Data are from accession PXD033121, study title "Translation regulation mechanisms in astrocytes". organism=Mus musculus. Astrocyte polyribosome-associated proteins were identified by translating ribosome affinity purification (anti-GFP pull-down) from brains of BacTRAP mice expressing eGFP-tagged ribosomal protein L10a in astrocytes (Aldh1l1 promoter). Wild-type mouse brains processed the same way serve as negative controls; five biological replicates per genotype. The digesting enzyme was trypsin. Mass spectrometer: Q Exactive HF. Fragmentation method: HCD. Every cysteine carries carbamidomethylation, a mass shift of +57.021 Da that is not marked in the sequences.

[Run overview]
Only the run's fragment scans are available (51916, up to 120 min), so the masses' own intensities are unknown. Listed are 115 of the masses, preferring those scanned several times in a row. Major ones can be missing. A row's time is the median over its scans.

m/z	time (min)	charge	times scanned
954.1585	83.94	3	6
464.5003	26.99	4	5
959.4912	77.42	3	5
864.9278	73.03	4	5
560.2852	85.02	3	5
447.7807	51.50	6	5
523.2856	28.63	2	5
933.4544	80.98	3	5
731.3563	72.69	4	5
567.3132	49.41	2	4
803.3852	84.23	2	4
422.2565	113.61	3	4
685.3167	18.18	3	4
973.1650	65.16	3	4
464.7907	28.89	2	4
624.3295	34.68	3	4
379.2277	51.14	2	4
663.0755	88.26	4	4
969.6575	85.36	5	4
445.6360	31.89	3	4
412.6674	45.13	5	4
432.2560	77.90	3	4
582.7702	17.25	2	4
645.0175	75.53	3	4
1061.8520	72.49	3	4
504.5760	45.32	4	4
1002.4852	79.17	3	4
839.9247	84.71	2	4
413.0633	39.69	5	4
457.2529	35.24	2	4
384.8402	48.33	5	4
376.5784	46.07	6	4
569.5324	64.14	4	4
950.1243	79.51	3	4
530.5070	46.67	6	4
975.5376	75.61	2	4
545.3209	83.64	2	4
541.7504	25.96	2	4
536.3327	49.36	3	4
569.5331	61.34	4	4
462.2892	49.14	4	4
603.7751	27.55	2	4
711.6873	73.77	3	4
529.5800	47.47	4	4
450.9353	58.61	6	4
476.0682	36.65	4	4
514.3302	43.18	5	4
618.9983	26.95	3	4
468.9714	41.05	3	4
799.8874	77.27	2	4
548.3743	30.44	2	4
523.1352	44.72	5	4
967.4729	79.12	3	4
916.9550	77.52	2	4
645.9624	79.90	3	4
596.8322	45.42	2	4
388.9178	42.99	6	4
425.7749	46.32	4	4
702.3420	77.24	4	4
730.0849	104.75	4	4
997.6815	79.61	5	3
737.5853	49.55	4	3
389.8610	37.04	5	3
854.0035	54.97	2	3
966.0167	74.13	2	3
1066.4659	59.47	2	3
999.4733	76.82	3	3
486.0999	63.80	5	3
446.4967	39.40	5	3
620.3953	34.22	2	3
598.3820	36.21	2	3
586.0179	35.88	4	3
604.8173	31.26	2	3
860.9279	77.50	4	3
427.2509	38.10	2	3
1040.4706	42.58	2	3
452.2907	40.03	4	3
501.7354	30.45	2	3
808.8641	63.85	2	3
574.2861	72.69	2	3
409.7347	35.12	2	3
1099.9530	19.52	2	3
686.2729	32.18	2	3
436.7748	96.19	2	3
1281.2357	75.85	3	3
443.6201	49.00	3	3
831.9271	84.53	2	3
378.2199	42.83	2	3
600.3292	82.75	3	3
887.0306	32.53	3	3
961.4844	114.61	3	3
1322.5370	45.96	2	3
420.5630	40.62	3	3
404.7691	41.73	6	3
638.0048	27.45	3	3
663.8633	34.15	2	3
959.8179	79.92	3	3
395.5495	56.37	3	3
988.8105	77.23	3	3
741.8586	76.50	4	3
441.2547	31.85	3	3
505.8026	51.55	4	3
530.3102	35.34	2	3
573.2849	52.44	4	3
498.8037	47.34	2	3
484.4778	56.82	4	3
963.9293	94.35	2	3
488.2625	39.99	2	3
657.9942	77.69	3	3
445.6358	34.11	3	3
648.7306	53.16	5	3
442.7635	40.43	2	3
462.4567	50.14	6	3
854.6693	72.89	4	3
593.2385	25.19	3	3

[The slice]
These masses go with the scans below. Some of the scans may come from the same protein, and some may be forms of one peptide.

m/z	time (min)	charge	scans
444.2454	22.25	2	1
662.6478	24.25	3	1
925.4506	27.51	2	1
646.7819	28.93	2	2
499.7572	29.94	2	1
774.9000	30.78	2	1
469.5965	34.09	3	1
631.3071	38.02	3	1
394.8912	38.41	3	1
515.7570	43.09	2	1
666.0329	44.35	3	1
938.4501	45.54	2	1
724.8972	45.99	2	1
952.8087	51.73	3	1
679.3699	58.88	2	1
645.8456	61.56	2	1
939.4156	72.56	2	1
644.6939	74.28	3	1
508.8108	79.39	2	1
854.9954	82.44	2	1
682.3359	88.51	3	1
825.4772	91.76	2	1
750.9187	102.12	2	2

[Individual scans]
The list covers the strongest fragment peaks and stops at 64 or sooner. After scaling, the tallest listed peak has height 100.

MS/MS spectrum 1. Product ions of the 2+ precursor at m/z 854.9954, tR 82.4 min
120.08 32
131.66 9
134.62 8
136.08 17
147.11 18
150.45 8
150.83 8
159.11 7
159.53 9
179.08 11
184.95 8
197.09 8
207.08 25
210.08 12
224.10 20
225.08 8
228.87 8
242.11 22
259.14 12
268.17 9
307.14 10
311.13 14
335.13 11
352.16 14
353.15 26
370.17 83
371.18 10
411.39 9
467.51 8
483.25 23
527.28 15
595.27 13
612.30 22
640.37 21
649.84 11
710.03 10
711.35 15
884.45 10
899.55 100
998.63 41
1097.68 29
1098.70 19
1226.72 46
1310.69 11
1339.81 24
Peak annotations: 147.11 [y1 +K]; 899.55 [y9]; 998.63 [y10 +V]; 1097.68 [y11 +V]; 1226.72 [y12 +E]; 1339.81 [y13 +I]; 242.11 [b2 +[Acetyl]-QA]; 370.17 [b3 +Q]; 483.25 [b4 +I]; 612.30 [b5 +E]; 711.35 [b6 +V]; 224.10 [b2-H2O]; 225.08 [b2-NH3]; 352.16 [b3-H2O]; 353.15 [b3-NH3]; 595.27 [b5-NH3]; 527.28 [internal PSASAL]
Proposed sequence: [Acetyl]-QAQIEVVPSASALIIK, 30%; another sequence or form, 70%

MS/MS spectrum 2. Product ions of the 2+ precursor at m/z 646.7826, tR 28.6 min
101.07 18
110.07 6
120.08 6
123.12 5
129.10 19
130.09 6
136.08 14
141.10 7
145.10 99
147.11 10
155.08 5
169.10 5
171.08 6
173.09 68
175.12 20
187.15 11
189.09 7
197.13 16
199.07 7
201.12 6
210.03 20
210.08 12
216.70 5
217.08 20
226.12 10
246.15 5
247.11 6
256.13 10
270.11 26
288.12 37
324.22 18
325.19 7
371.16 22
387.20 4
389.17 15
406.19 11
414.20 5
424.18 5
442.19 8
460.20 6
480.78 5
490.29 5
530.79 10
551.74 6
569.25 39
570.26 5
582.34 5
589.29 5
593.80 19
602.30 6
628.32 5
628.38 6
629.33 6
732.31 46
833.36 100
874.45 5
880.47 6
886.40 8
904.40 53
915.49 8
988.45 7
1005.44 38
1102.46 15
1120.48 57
Peak annotations: 175.12 [y1 +R]; 246.15 [y2 +A]; 406.19 [y3 +C]; 569.25 [y4 +Y]; 732.31 [y5 +Y]; 833.36 [y6 +T]; 904.40 [y7 +A]; 1005.44 [y8 +T]; 1120.48 [y9 +D]; 173.09 [b2 +TA]; 288.12 [b3 +D]; 389.17 [b4 +T]; 460.20 [b5 +A]; 886.40 [y7-H2O]; 1102.46 [y9-H2O]; 551.74 [y9-H2O++]; 155.08 [b2-H2O]; 270.11 [b3-H2O]; 371.16 [b4-H2O]; 442.19 [b5-H2O]; 145.10 [a2]; 189.09 [internal DT-CO]; 199.07 [internal DT-H2O]; 217.08 [internal DT]; 136.08 [imm(Y)]
Proposed sequence: TADTATYYCAR, 99%

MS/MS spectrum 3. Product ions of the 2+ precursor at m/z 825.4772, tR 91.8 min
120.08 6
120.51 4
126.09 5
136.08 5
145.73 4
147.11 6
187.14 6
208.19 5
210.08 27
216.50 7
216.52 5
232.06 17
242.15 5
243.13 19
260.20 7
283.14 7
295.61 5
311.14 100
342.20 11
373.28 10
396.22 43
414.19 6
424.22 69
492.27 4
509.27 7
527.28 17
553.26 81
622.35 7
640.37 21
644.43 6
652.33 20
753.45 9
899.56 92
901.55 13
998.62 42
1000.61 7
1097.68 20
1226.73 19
Peak annotations: 147.11 [y1 +K]; 260.20 [y2 +I]; 373.28 [y3 +I]; 644.43 [y6 +SAL]; 899.56 [y9 +PSA]; 998.62 [y10 +V]; 1097.68 [y11 +V]; 1226.73 [y12 +E]; 311.14 [b3 +[Gln->pyro-Glu]-QAQ]; 424.22 [b4 +I]; 553.26 [b5 +E]; 652.33 [b6 +V]; 283.14 [a3]; 396.22 [a4]; 242.15 [internal QI]; 243.13 [internal IE]; 342.20 [internal IEV]; 527.28 [internal PSASAL]
Proposed sequence: [Gln->pyro-Glu]-QAQIEVVPSASALIIK, 99%

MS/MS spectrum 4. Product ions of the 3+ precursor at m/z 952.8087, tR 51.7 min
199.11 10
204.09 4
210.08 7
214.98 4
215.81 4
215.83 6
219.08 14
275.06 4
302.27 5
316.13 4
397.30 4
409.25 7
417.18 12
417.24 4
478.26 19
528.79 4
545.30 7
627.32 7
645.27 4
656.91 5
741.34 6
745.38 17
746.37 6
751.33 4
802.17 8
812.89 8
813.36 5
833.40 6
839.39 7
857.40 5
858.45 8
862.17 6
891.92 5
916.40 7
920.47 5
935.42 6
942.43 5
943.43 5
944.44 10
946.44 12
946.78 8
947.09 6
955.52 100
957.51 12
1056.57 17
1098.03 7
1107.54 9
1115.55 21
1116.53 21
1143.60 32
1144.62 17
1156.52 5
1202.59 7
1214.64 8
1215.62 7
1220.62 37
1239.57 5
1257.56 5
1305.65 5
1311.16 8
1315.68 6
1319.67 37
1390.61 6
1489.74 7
Peak annotations: 417.24 [y3 +IER]; 545.30 [y4 +Q]; 745.38 [y6 +AE]; 955.52 [y8 +PI]; 478.26 [y8++]; 1056.57 [y9 +T]; 528.79 [y9++]; 1143.60 [y10 +S]; 1214.64 [y11 +A]; 1315.68 [y12 +T]; 1489.74 [y14 +SS]; 1115.55 [y21++]; 1220.62 [y23++ +PI]; 1319.67 [y25++ +PT]; 219.08 [b2 +M[Oxidation]A]; 316.13 [b3 +P]; 417.18 [b4 +T]; 627.32 [b6 +PI]; 857.40 [b17++]; 1311.16 [y25-NH3++]; 812.89 [b16-H2O++]; 813.36 [b16-NH3++]; 891.92 [b18-H2O++]; 942.43 [b19-H2O++]; 199.11 [internal PT]; 409.25 [internal PTPI]
Proposed sequence: M[Oxidation]APTPIPTRSPSDSSTASTPIAEQIER, 99%

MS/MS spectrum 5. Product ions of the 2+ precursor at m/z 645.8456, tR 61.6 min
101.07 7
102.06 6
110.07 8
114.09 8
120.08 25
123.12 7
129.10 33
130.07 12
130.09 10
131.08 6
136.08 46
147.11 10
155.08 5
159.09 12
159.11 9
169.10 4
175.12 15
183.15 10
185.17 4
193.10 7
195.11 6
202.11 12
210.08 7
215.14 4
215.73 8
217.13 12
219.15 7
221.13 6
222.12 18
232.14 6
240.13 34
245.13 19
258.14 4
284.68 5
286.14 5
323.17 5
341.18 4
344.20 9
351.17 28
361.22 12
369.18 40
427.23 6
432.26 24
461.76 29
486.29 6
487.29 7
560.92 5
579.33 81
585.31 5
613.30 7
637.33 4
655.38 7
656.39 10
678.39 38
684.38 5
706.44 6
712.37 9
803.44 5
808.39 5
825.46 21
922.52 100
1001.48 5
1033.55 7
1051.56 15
Peak annotations: 175.12 [y1 +R]; 361.22 [y3 +SV]; 432.26 [y4 +A]; 579.33 [y5 +F]; 678.39 [y6 +V]; 825.46 [y7 +F]; 922.52 [y8 +P]; 461.76 [y8++]; 1051.56 [y9 +E]; 240.13 [b2 +[Gln->pyro-Glu]-QK]; 369.18 [b3 +E]; 613.30 [b5 +PF]; 712.37 [b6 +V]; 344.20 [y3-NH3]; 1033.55 [y9-H2O]; 222.12 [b2-H2O]; 351.17 [b3-H2O]; 341.18 [a3]; 585.31 [a5]; 684.38 [a6]; 637.33 [prec-NH3++]; 217.13 [internal PF-CO]; 245.13 [internal PF]; 258.14 [internal KE]; 101.07 [imm(Q)]; 102.06 [imm(E)]; 120.08 [imm(F)]
Proposed sequence: [Gln->pyro-Glu]-QKEPFVFASVR, 99%

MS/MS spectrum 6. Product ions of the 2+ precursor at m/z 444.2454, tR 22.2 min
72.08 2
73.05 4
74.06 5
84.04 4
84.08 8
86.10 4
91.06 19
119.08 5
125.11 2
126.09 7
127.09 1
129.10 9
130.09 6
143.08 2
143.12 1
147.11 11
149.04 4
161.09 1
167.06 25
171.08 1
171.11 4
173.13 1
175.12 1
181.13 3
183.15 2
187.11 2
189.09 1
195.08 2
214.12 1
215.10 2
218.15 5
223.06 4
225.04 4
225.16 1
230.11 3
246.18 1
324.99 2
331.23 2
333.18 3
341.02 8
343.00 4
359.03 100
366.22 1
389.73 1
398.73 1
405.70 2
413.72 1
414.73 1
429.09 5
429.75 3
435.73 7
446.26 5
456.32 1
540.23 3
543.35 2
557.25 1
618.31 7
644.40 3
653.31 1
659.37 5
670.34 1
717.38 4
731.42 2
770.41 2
Peak annotations: 147.11 [y1 +K]; 218.15 [y2 +A]; 331.23 [y3 +I]; 446.26 [y4 +D]; 618.31 [y6 +GD]; 717.38 [y7 +V]; 171.11 [b1 +[Acetyl]-K]; 557.25 [b5]; 670.34 [b6 +I]; 129.10 [y1-H2O]; 130.09 [y1-NH3]; 540.23 [b5-NH3]; 653.31 [b6-NH3]; 143.12 [a1]; 435.73 [prec-NH3++]; 72.08 [imm(V)]; 84.08 [imm(K-NH3)]; 86.10 [imm(L/I)]
Proposed sequence: [Acetyl]-KVGDDIAK, 90%

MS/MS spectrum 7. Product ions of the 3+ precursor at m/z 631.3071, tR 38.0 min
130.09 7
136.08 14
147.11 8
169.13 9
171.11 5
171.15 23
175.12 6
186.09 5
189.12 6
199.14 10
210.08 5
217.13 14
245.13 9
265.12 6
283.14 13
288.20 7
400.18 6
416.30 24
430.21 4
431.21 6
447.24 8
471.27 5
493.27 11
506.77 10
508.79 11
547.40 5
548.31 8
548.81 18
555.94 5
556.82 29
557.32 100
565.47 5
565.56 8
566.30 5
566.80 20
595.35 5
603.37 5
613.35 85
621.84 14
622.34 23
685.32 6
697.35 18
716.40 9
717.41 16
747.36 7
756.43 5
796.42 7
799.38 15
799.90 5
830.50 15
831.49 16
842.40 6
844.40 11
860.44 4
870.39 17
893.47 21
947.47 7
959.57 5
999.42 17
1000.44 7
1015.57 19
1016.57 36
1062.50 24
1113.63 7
Peak annotations: no assignments
Proposed sequence: not identified

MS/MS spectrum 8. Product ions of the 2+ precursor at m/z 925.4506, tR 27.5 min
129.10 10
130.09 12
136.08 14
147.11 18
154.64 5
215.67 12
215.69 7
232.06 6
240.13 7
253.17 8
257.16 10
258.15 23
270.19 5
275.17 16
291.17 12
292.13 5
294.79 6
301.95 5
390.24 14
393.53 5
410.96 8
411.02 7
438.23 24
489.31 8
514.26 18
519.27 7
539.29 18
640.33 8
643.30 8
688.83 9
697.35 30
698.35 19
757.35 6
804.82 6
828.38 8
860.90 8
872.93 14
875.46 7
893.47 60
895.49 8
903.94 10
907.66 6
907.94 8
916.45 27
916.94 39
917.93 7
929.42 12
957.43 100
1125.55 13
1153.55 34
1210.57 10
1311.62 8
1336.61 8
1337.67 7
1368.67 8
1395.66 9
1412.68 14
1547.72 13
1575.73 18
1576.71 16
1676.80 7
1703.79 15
Peak annotations: 147.11 [y1 +K]; 275.17 [y2 +Q]; 438.23 [y3 +Y]; 539.29 [y4 +T]; 640.33 [y5 +T]; 697.35 [y6 +G]; 893.47 [y8 +PV]; 270.19 [b2 +LR]; 514.26 [b4 +ED]; 643.30 [b5 +E]; 757.35 [b6 +N]; 828.38 [b7 +A]; 957.43 [b8 +E]; 1153.55 [b10 +PV]; 1210.57 [b11 +G]; 1311.62 [b12 +T]; 1412.68 [b13 +T]; 1575.73 [b14 +Y]; 1703.79 [b15 +Q]; 129.10 [y1-H2O]; 130.09 [y1-NH3]; 257.16 [y2-H2O]; 258.15 [y2-NH3]; 875.46 [y8-H2O]; 253.17 [b2-NH3]; 1395.66 [b13-NH3]; 916.45 [prec-H2O++]; 916.94 [prec-NH3++]; 292.13 [internal YQ]; 136.08 [imm(Y)]
Proposed sequence: LREDENAEPVGTTYQK, 99%

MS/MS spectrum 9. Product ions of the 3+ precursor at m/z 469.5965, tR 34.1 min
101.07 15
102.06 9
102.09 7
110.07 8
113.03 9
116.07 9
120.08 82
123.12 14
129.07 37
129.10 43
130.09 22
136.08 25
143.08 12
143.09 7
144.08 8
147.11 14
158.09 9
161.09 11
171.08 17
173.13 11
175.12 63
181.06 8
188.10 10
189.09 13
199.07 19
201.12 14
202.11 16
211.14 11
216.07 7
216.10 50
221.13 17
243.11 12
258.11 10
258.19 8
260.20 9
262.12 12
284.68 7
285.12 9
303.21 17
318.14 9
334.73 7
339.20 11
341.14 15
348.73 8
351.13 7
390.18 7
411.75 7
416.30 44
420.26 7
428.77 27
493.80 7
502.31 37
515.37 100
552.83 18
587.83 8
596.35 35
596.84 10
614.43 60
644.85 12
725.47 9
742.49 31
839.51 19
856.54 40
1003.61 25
Peak annotations: 175.12 [y1 +R]; 303.21 [y2 +K]; 416.30 [y3 +L]; 515.37 [y4 +V]; 258.19 [y4++]; 614.43 [y5 +V]; 742.49 [y6 +Q]; 856.54 [y7 +N]; 428.77 [y7++]; 1003.61 [y8 +F]; 502.31 [y8++]; 552.83 [y9++ +T]; 596.35 [y10++ +S]; 216.10 [b2 +TN]; 158.09 [y1-NH3]; 725.47 [y6-NH3]; 839.51 [y7-NH3]; 420.26 [y7-NH3++]; 587.83 [y10-NH3++]; 644.85 [y11-NH3++]; 199.07 [b2-NH3]; 285.12 [b3-H2O]; 188.10 [a2]; 161.09 [internal ST-CO]; 171.08 [internal ST-H2O]; 189.09 [internal ST]; 243.11 [internal NQ]; 262.12 [internal FN]; 390.18 [internal FNQ]; 101.07 [imm(Q)]; 120.08 [imm(F)]
Proposed sequence: TNSTFNQVVLKR, 99%

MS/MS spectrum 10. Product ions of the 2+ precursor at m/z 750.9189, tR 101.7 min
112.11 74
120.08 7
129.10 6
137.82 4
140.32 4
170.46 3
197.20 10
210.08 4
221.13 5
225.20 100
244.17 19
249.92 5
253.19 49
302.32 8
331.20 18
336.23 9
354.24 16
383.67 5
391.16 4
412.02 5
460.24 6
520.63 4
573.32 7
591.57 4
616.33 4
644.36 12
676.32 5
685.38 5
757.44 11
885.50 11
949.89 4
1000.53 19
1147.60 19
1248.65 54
Peak annotations: 244.17 [y2 +PK]; 331.20 [y3 +S]; 460.24 [y4 +E]; 573.32 [y5 +L]; 644.36 [y6 +A]; 757.44 [y7 +L]; 885.50 [y8 +Q]; 1000.53 [y9 +D]; 1147.60 [y10 +F]; 1248.65 [y11 +T]; 253.19 [b2 +[Delta:H(2)C(2)]-IL]; 354.24 [b3 +T]; 616.33 [b5 +FD]; 129.10 [y1-H2O]; 336.23 [b3-H2O]; 112.11 [a1]; 225.20 [a2]; 391.16 [internal FDQ]; 120.08 [imm(F)]
Proposed sequence: [Delta:H(2)C(2)]-ILTFDQLALESPK, 80%; another sequence or form, 20%

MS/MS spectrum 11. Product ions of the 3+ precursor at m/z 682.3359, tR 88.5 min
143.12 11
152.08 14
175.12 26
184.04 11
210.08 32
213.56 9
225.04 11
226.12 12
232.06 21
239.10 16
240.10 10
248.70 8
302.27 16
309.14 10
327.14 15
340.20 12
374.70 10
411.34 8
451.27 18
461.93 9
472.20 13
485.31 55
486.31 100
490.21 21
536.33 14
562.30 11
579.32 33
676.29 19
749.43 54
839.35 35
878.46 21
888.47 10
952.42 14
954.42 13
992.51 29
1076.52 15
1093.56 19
Peak annotations: 175.12 [y1 +R]; 451.27 [y3 +YL]; 579.32 [y4 +Q]; 749.43 [y6 +GI]; 878.46 [y7 +E]; 992.51 [y8 +N]; 1093.56 [y9 +T]; 327.14 [b2 +[Acetyl]-HF]; 490.21 [b3 +Y]; 676.29 [b4 +W]; 839.35 [b5 +Y]; 952.42 [b6 +L]; 562.30 [y4-NH3]; 1076.52 [y9-NH3]; 472.20 [b3-H2O]; 152.08 [a1]
Proposed sequence: [Acetyl]-HFYWYLTNEGIQYLR, 85%; another sequence or form, 15%

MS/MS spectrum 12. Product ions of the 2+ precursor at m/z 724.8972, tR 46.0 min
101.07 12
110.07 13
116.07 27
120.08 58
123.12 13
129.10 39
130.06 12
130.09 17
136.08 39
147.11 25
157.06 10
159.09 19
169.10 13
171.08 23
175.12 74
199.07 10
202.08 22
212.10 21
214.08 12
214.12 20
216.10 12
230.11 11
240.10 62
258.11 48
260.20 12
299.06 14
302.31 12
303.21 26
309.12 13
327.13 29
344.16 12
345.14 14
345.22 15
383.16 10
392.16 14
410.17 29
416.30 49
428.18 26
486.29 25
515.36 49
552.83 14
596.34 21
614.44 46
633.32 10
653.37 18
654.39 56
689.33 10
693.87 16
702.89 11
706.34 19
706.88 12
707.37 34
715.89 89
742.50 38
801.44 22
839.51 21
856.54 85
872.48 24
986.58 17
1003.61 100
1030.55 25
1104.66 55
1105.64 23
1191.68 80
Against scan 9, the neutral mass is about 42.01 Da heavier. Recurring here: scan 9's y3, y4, y5, y6, y7, y8, y9++ and y10++. Moved by the same mass: that scan's b2 to 258.11.
Peak annotations: 175.12 [y1 +R]; 303.21 [y2 +K]; 416.30 [y3 +L]; 515.36 [y4 +V]; 614.44 [y5 +V]; 742.50 [y6 +Q]; 856.54 [y7 +N]; 1003.61 [y8 +F]; 1104.66 [y9 +T]; 552.83 [y9++]; 1191.68 [y10 +S]; 596.34 [y10++]; 653.37 [y11++ +N]; 258.11 [b2 +[Acetyl]-TN]; 345.14 [b3 +S]; 839.51 [y7-NH3]; 986.58 [y8-NH3]; 240.10 [b2-H2O]; 327.13 [b3-H2O]; 428.18 [b4-H2O]; 116.07 [a1]; 230.11 [a2]; 715.89 [prec-H2O++]; 202.08 [internal NS]; 101.07 [imm(Q)]; 120.08 [imm(F)]
Proposed sequence: [Acetyl]-TNSTFNQVVLKR, 90%

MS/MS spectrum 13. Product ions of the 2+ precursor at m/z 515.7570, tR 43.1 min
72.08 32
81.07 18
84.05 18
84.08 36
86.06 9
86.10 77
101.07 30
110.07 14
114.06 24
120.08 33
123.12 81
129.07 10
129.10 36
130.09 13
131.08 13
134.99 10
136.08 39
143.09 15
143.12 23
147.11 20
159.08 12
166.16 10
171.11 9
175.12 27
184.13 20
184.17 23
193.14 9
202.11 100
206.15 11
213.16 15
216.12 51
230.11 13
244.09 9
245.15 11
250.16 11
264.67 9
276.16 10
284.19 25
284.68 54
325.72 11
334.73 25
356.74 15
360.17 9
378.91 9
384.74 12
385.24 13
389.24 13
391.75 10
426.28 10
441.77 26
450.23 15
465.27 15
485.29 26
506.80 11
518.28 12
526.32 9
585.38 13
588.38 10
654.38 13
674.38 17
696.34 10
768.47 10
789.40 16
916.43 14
Peak annotations: 147.11 [y1 +K]; 276.16 [y2 +E]; 389.24 [y3 +L]; 518.28 [y4 +E]; 674.38 [y6 +GV]; 789.40 [y7 +D]; 114.06 [b1 +[Acetyl]-A]; 129.10 [y1-H2O]; 130.09 [y1-NH3]; 450.23 [y8-H2O++]; 86.06 [a1]; 72.08 [imm(V)]; 84.05 [imm(E-H2O)]; 84.08 [imm(K-NH3)]; 86.10 [imm(L/I)]; 101.07 [imm(Q)]
Proposed sequence: [Acetyl]-AQDGVELEK, 99%

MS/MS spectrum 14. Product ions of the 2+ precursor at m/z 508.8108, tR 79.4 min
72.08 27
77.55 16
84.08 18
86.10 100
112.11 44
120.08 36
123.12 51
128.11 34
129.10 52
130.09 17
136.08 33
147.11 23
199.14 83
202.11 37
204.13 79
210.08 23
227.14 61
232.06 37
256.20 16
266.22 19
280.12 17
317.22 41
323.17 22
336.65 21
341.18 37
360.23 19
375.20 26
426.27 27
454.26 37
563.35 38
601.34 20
Peak annotations: 147.11 [y1 +K]; 204.13 [y2 +G]; 317.22 [y3 +I]; 563.35 [y5 +FV]; 227.14 [b2 +[Delta:H(2)C(2)]-LS]; 341.18 [b3 +N]; 454.26 [b4 +I]; 601.34 [b5 +F]; 129.10 [y1-H2O]; 130.09 [y1-NH3]; 323.17 [b3-H2O]; 112.11 [a1]; 199.14 [a2]; 426.27 [a4]; 375.20 [internal NIF]; 72.08 [imm(V)]; 84.08 [imm(K-NH3)]; 86.10 [imm(L/I)]; 120.08 [imm(F)]
Proposed sequence: [Delta:H(2)C(2)]-LSNIFVIGK, 90%

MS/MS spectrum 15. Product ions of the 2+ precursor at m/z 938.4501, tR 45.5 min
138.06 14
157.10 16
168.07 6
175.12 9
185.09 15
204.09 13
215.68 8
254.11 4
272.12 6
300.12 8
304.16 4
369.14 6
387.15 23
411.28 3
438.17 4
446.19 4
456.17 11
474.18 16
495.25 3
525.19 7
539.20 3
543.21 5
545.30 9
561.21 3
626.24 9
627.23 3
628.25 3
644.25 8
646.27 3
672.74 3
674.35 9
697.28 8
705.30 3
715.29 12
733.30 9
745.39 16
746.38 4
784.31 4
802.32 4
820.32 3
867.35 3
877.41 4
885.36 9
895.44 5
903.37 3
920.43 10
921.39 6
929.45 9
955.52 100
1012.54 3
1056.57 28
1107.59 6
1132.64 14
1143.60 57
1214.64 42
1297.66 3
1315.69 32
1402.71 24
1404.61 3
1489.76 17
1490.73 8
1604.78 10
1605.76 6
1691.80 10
Against scan 4, the neutral mass is about 980.52 Da lighter. Recurring here: scan 4's y4, y6, y8, y9, y10, y11, y12 and y14.
Peak annotations: 175.12 [y1 +R]; 304.16 [y2 +E]; 545.30 [y4 +QI]; 674.35 [y5 +E]; 745.39 [y6 +A]; 955.52 [y8 +PI]; 1056.57 [y9 +T]; 1143.60 [y10 +S]; 1214.64 [y11 +A]; 1315.69 [y12 +T]; 1402.71 [y13 +S]; 1489.76 [y14 +S]; 1604.78 [y15 +D]; 1691.80 [y16 +S]; 185.09 [b2 +SP]; 272.12 [b3 +S]; 387.15 [b4 +D]; 474.18 [b5 +S]; 561.21 [b6 +S]; 733.30 [b8 +TA]; 820.32 [b9 +S]; 921.39 [b10 +T]; 1297.66 [y12-H2O]; 254.11 [b3-H2O]; 369.14 [b4-H2O]; 456.17 [b5-H2O]; 543.21 [b6-H2O]; 644.25 [b7-H2O]; 715.29 [b8-H2O]; 802.32 [b9-H2O]; 903.37 [b10-H2O]; 157.10 [a2]; 446.19 [a5]; 705.30 [a8]; 929.45 [prec-H2O++]; 300.12 [internal PSD]
Proposed sequence: SPSDSSTASTPIAEQIER, 99%

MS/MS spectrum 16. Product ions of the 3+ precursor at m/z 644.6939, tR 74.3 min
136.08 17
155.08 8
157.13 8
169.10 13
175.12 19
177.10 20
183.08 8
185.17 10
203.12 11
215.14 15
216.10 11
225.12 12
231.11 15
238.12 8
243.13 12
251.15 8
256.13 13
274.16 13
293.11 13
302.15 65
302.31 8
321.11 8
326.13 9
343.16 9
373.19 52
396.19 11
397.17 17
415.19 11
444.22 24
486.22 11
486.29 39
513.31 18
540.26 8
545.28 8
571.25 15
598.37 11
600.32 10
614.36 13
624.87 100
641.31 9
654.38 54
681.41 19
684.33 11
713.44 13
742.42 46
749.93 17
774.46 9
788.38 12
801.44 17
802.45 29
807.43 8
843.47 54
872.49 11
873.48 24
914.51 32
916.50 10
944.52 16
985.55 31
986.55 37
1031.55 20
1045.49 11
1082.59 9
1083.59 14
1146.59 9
Peak annotations: 175.12 [y1 +R]; 713.44 [y6]; 624.87 [y11++]; 681.41 [y12++ +L]; 749.93 [y13++ +H]; 321.11 [b2 +[Acetyl]-DY]; 571.25 [b4 +LH]; 684.33 [b5 +L]; 598.37 [y5-H2O]; 293.11 [a2]; 136.08 [imm(Y)]
Proposed sequence: [Acetyl]-DYLHLPPEIVPATLRR, 30%; another sequence or form, 70%

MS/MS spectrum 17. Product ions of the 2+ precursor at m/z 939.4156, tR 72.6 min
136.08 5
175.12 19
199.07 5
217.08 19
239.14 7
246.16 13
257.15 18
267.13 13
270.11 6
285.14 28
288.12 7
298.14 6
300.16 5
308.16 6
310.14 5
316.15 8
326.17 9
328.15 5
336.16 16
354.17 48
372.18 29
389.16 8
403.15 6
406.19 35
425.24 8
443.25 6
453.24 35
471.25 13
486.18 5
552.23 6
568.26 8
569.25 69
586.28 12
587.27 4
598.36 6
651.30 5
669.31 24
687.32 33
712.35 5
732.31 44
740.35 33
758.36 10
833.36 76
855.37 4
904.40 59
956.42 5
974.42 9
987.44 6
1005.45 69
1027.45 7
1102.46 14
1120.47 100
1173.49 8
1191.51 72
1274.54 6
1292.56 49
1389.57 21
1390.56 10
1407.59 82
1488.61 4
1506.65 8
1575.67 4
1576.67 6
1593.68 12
Peak annotations: 175.12 [y1 +R]; 246.16 [y2 +A]; 406.19 [y3 +C]; 569.25 [y4 +Y]; 732.31 [y5 +Y]; 833.36 [y6 +T]; 904.40 [y7 +A]; 1005.45 [y8 +T]; 1120.47 [y9 +D]; 389.16 [y3-NH3]; 552.23 [y4-NH3]; 987.44 [y8-H2O]; 1102.46 [y9-H2O]; 298.14 [b3-NH3]; 1292.56 [b12-NH3]; 199.07 [internal DT-H2O]; 217.08 [internal DT]; 270.11 [internal DTA-H2O]; 288.12 [internal DTA]; 336.16 [internal ATY]; 403.15 [internal DDTA]; 136.08 [imm(Y)]
Proposed sequence: LNSLQSDDTATYYCAR, 90%

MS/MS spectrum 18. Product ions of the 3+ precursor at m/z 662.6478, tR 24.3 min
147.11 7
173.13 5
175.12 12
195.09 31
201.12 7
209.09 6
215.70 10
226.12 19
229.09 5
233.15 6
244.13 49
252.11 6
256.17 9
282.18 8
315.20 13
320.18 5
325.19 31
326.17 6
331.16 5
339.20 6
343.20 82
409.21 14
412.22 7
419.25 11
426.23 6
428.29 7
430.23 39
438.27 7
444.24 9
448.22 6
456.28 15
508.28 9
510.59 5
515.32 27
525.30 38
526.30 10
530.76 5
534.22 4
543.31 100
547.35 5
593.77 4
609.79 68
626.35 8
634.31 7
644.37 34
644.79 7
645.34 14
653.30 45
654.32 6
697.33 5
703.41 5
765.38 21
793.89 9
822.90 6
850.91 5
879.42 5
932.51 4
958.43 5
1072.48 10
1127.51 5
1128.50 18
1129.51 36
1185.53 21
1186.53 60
Peak annotations: 175.12 [y1 +R]; 703.41 [y6]; 932.51 [y8 +TQ]; 765.38 [y14++]; 793.89 [y15++ +G]; 850.91 [y17++ +GG]; 879.42 [y18++ +G]; 229.09 [b4]; 343.20 [y6-H2O++]
Proposed sequence: GGGGGGGGPGGEQETQELASKR, 90%

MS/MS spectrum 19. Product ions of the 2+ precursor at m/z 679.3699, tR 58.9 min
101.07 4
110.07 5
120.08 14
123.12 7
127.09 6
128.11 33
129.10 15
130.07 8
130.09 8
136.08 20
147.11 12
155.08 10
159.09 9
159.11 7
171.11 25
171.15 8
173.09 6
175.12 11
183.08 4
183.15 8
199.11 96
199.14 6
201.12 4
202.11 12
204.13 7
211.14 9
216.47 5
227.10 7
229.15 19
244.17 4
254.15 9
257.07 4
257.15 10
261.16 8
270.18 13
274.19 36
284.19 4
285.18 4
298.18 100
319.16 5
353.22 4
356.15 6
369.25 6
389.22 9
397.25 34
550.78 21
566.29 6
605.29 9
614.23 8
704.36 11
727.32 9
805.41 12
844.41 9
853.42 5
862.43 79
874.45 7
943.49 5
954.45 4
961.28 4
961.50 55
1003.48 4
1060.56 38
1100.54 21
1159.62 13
Peak annotations: 175.12 [y1 +R]; 274.19 [y2 +V]; 389.22 [y3 +D]; 605.29 [y5 +TD]; 704.36 [y6 +V]; 805.41 [y7 +T]; 862.43 [y8 +G]; 961.50 [y9 +V]; 1060.56 [y10 +V]; 1159.62 [y11 +V]; 199.11 [b2 +[Delta:H(2)C(2)]-TA]; 298.18 [b3 +V]; 397.25 [b4 +V]; 844.41 [y8-H2O]; 943.49 [y9-H2O]; 171.11 [a2]; 270.18 [a3]; 369.25 [a4]; 171.15 [internal VV-CO]; 199.14 [internal VV]; 201.12 [internal TV]
Proposed sequence: [Delta:H(2)C(2)]-TAVVVGTVTDDVR, 80%; another sequence or form, 20%

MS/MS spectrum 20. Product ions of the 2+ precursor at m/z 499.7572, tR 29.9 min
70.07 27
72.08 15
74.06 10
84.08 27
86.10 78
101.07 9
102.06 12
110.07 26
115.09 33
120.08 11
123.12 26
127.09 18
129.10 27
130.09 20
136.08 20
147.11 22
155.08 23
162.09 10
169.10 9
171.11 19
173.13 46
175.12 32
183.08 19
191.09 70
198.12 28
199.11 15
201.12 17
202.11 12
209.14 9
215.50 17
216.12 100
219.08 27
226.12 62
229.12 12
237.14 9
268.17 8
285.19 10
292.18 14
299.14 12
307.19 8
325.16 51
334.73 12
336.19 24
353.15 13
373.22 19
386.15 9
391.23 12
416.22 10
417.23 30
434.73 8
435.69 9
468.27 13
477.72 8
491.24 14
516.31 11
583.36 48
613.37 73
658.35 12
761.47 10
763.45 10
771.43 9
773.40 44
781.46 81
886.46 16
Peak annotations: 175.12 [y1 +R]; 516.31 [y4 +IVE]; 613.37 [y5 +P]; 307.19 [y5++]; 773.40 [y6 +C]; 226.12 [b2 +[Delta:H(2)C(2)]-AQ]; 386.15 [b3 +C]; 198.12 [a2]; 491.24 [prec-NH3++]; 70.07 [imm(P)]; 72.08 [imm(V)]; 86.10 [imm(L/I)]; 101.07 [imm(Q)]; 102.06 [imm(E)]
Proposed sequence: [Delta:H(2)C(2)]-AQCPIVER, 80%; another sequence or form, 20%

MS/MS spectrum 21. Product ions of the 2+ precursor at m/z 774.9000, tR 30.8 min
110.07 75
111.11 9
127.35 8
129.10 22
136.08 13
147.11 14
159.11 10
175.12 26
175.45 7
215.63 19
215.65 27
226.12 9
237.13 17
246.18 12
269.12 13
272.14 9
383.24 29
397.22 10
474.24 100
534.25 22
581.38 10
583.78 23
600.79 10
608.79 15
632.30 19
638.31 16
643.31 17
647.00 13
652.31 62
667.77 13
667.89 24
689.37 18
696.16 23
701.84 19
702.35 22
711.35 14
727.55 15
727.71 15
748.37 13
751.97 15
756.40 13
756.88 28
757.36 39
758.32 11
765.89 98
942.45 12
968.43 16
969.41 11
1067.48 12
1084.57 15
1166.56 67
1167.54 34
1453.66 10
Peak annotations: 147.11 [y1 +K]; 246.18 [y2 +V]; 383.24 [y3 +H]; 581.38 [y5 +VV]; 1084.57 [y10]; 689.37 [y12++ +RH]; 968.43 [b8]; 1067.48 [b9 +V]; 534.25 [b9++]; 1166.56 [b10 +V]; 583.78 [b10++]; 652.31 [b11++ +H]; 701.84 [b12++ +V]; 129.10 [y1-H2O]; 643.31 [b11-H2O++]; 765.89 [prec-H2O++]; 237.13 [internal VH]; 110.07 [imm(H)]; 702.35 [b12++ isotope]
Proposed sequence: [Acetyl]-ERHPGSFDVVHVK, 25%; another sequence or form, 75%

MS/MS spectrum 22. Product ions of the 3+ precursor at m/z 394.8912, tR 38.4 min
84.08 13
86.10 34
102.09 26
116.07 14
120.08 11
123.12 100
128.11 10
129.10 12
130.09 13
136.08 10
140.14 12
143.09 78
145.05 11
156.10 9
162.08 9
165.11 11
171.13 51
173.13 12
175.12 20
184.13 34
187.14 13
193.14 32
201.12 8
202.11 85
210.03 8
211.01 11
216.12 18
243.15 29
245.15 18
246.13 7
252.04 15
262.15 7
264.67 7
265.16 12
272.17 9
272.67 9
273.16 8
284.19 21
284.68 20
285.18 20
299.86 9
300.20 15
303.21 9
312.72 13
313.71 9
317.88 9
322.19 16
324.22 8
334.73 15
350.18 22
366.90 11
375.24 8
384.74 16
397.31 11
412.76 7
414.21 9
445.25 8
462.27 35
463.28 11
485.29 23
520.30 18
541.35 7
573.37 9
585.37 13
Peak annotations: 175.12 [y1 +R]; 262.15 [y2 +S]; 375.24 [y3 +L]; 462.27 [y4 +S]; 463.28 [y8++]; 520.30 [y9++ +N]; 414.21 [b3 +[Acetyl]-TNR]; 116.07 [a1]; 86.10 [imm(L/I)]
Proposed sequence: [Acetyl]-TNRPPLSLSR, 35%; another sequence or form, 65%

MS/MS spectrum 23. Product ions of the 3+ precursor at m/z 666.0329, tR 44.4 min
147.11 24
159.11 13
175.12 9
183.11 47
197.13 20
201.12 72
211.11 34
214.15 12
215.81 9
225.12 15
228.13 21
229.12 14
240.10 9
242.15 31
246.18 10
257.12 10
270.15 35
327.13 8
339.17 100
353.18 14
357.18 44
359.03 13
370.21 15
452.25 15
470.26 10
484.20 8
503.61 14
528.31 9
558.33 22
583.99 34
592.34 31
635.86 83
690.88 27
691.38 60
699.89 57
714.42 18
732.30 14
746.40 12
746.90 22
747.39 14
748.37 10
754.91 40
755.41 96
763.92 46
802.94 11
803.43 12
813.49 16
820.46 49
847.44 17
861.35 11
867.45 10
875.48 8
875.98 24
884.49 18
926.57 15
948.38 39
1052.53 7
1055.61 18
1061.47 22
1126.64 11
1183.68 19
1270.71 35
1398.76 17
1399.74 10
Peak annotations: 147.11 [y1 +K]; 246.18 [y2 +V]; 558.33 [y6]; 714.42 [y7 +R]; 813.49 [y8 +V]; 926.57 [y9 +L]; 1055.61 [y10 +E]; 528.31 [y10++]; 1126.64 [y11 +A]; 1183.68 [y12 +G]; 592.34 [y12++]; 1270.71 [y13 +S]; 635.86 [y13++]; 1398.76 [y14 +Q]; 699.89 [y14++]; 763.92 [y15++ +Q]; 820.46 [y16++ +L]; 884.49 [y17++ +Q]; 229.12 [b2 +Q[Deamidated]V]; 357.18 [b3 +Q]; 470.26 [b4 +L]; 690.88 [y14-H2O++]; 691.38 [y14-NH3++]; 754.91 [y15-H2O++]; 755.41 [y15-NH3++]; 875.48 [y17-H2O++]; 875.98 [y17-NH3++]; 211.11 [b2-H2O]; 339.17 [b3-H2O]; 452.25 [b4-H2O]; 867.45 [b17-NH3++]; 201.12 [a2]; 214.15 [internal QL-CO]; 228.13 [internal VQ]; 242.15 [internal QL]; 257.12 [internal QQ]; 370.21 [internal QLQ]
Proposed sequence: Q[Deamidated]VQLQQSGAELVRPGASVK, 99%

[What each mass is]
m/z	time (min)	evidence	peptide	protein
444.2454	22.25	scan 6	[Acetyl]-KVGDDIAK	Rpl12
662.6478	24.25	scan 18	GGGGGGGGPGGEQETQELASKR	Purb
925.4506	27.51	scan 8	LREDENAEPVGTTYQK	Dbn1
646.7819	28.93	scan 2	TADTATYYCAR	Fab4201 heavy chain (A0A0M3KL48)
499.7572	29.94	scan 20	[Delta:H(2)C(2)]-AQCPIVER (uncertain)	Rps5, if the peptide is right
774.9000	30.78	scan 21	[Acetyl]-ERHPGSFDVVHVK (only a guess)	Rps4x, if the peptide is right
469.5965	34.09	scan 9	TNSTFNQVVLKR	Rpl18
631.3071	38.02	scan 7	unknown	-
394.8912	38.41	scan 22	[Acetyl]-TNRPPLSLSR (only a guess)	Rpl18, if the peptide is right
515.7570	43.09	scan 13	[Acetyl]-AQDGVELEK	Shfl
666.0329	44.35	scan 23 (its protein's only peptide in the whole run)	Q[Deamidated]VQLQQSGAELVRPGASVK	IgG heavy chain variable domain (A0A1X9HIH8) (rests on one peptide)
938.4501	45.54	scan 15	SPSDSSTASTPIAEQIER	Dbn1
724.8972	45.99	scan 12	[Acetyl]-TNSTFNQVVLKR	Rpl18
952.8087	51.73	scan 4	M[Oxidation]APTPIPTRSPSDSSTASTPIAEQIER	Dbn1
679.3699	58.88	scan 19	[Delta:H(2)C(2)]-TAVVVGTVTDDVR (uncertain)	Rpl18, if the peptide is right
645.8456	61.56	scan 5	[Gln->pyro-Glu]-QKEPFVFASVR	Ncdn
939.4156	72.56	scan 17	LNSLQSDDTATYYCAR	a variant or close relative of Fab4201 heavy chain (A0A0M3KL48)
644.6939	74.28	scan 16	[Acetyl]-DYLHLPPEIVPATLRR (only a guess)	Rps10, if the peptide is right
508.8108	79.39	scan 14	[Delta:H(2)C(2)]-LSNIFVIGK	Rps4x
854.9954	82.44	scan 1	[Acetyl]-QAQIEVVPSASALIIK (only a guess)	Rpl12, if the peptide is right
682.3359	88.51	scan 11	[Acetyl]-HFYWYLTNEGIQYLR	Rps10
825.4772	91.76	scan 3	[Gln->pyro-Glu]-QAQIEVVPSASALIIK	Rpl12
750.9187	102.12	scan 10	[Delta:H(2)C(2)]-ILTFDQLALESPK (uncertain)	Rpl18, if the peptide is right

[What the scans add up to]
- Scans 2 and 17: 2 peptides of Fab4201 heavy chain (A0A0M3KL48) or of its close relatives.
- Scans 3 and 6: 2 peptides of Large ribosomal subunit protein uL11 (Rpl12, P35979). These scans cover residues 41-48 and 68-83 of its 165 residues. Scan 1 may belong here too.
- Scans 4, 8 and 15: 3 peptides of Drebrin (Dbn1, Q9QXS6). These scans cover residues 150-165 and 376-402 of its 706 residues.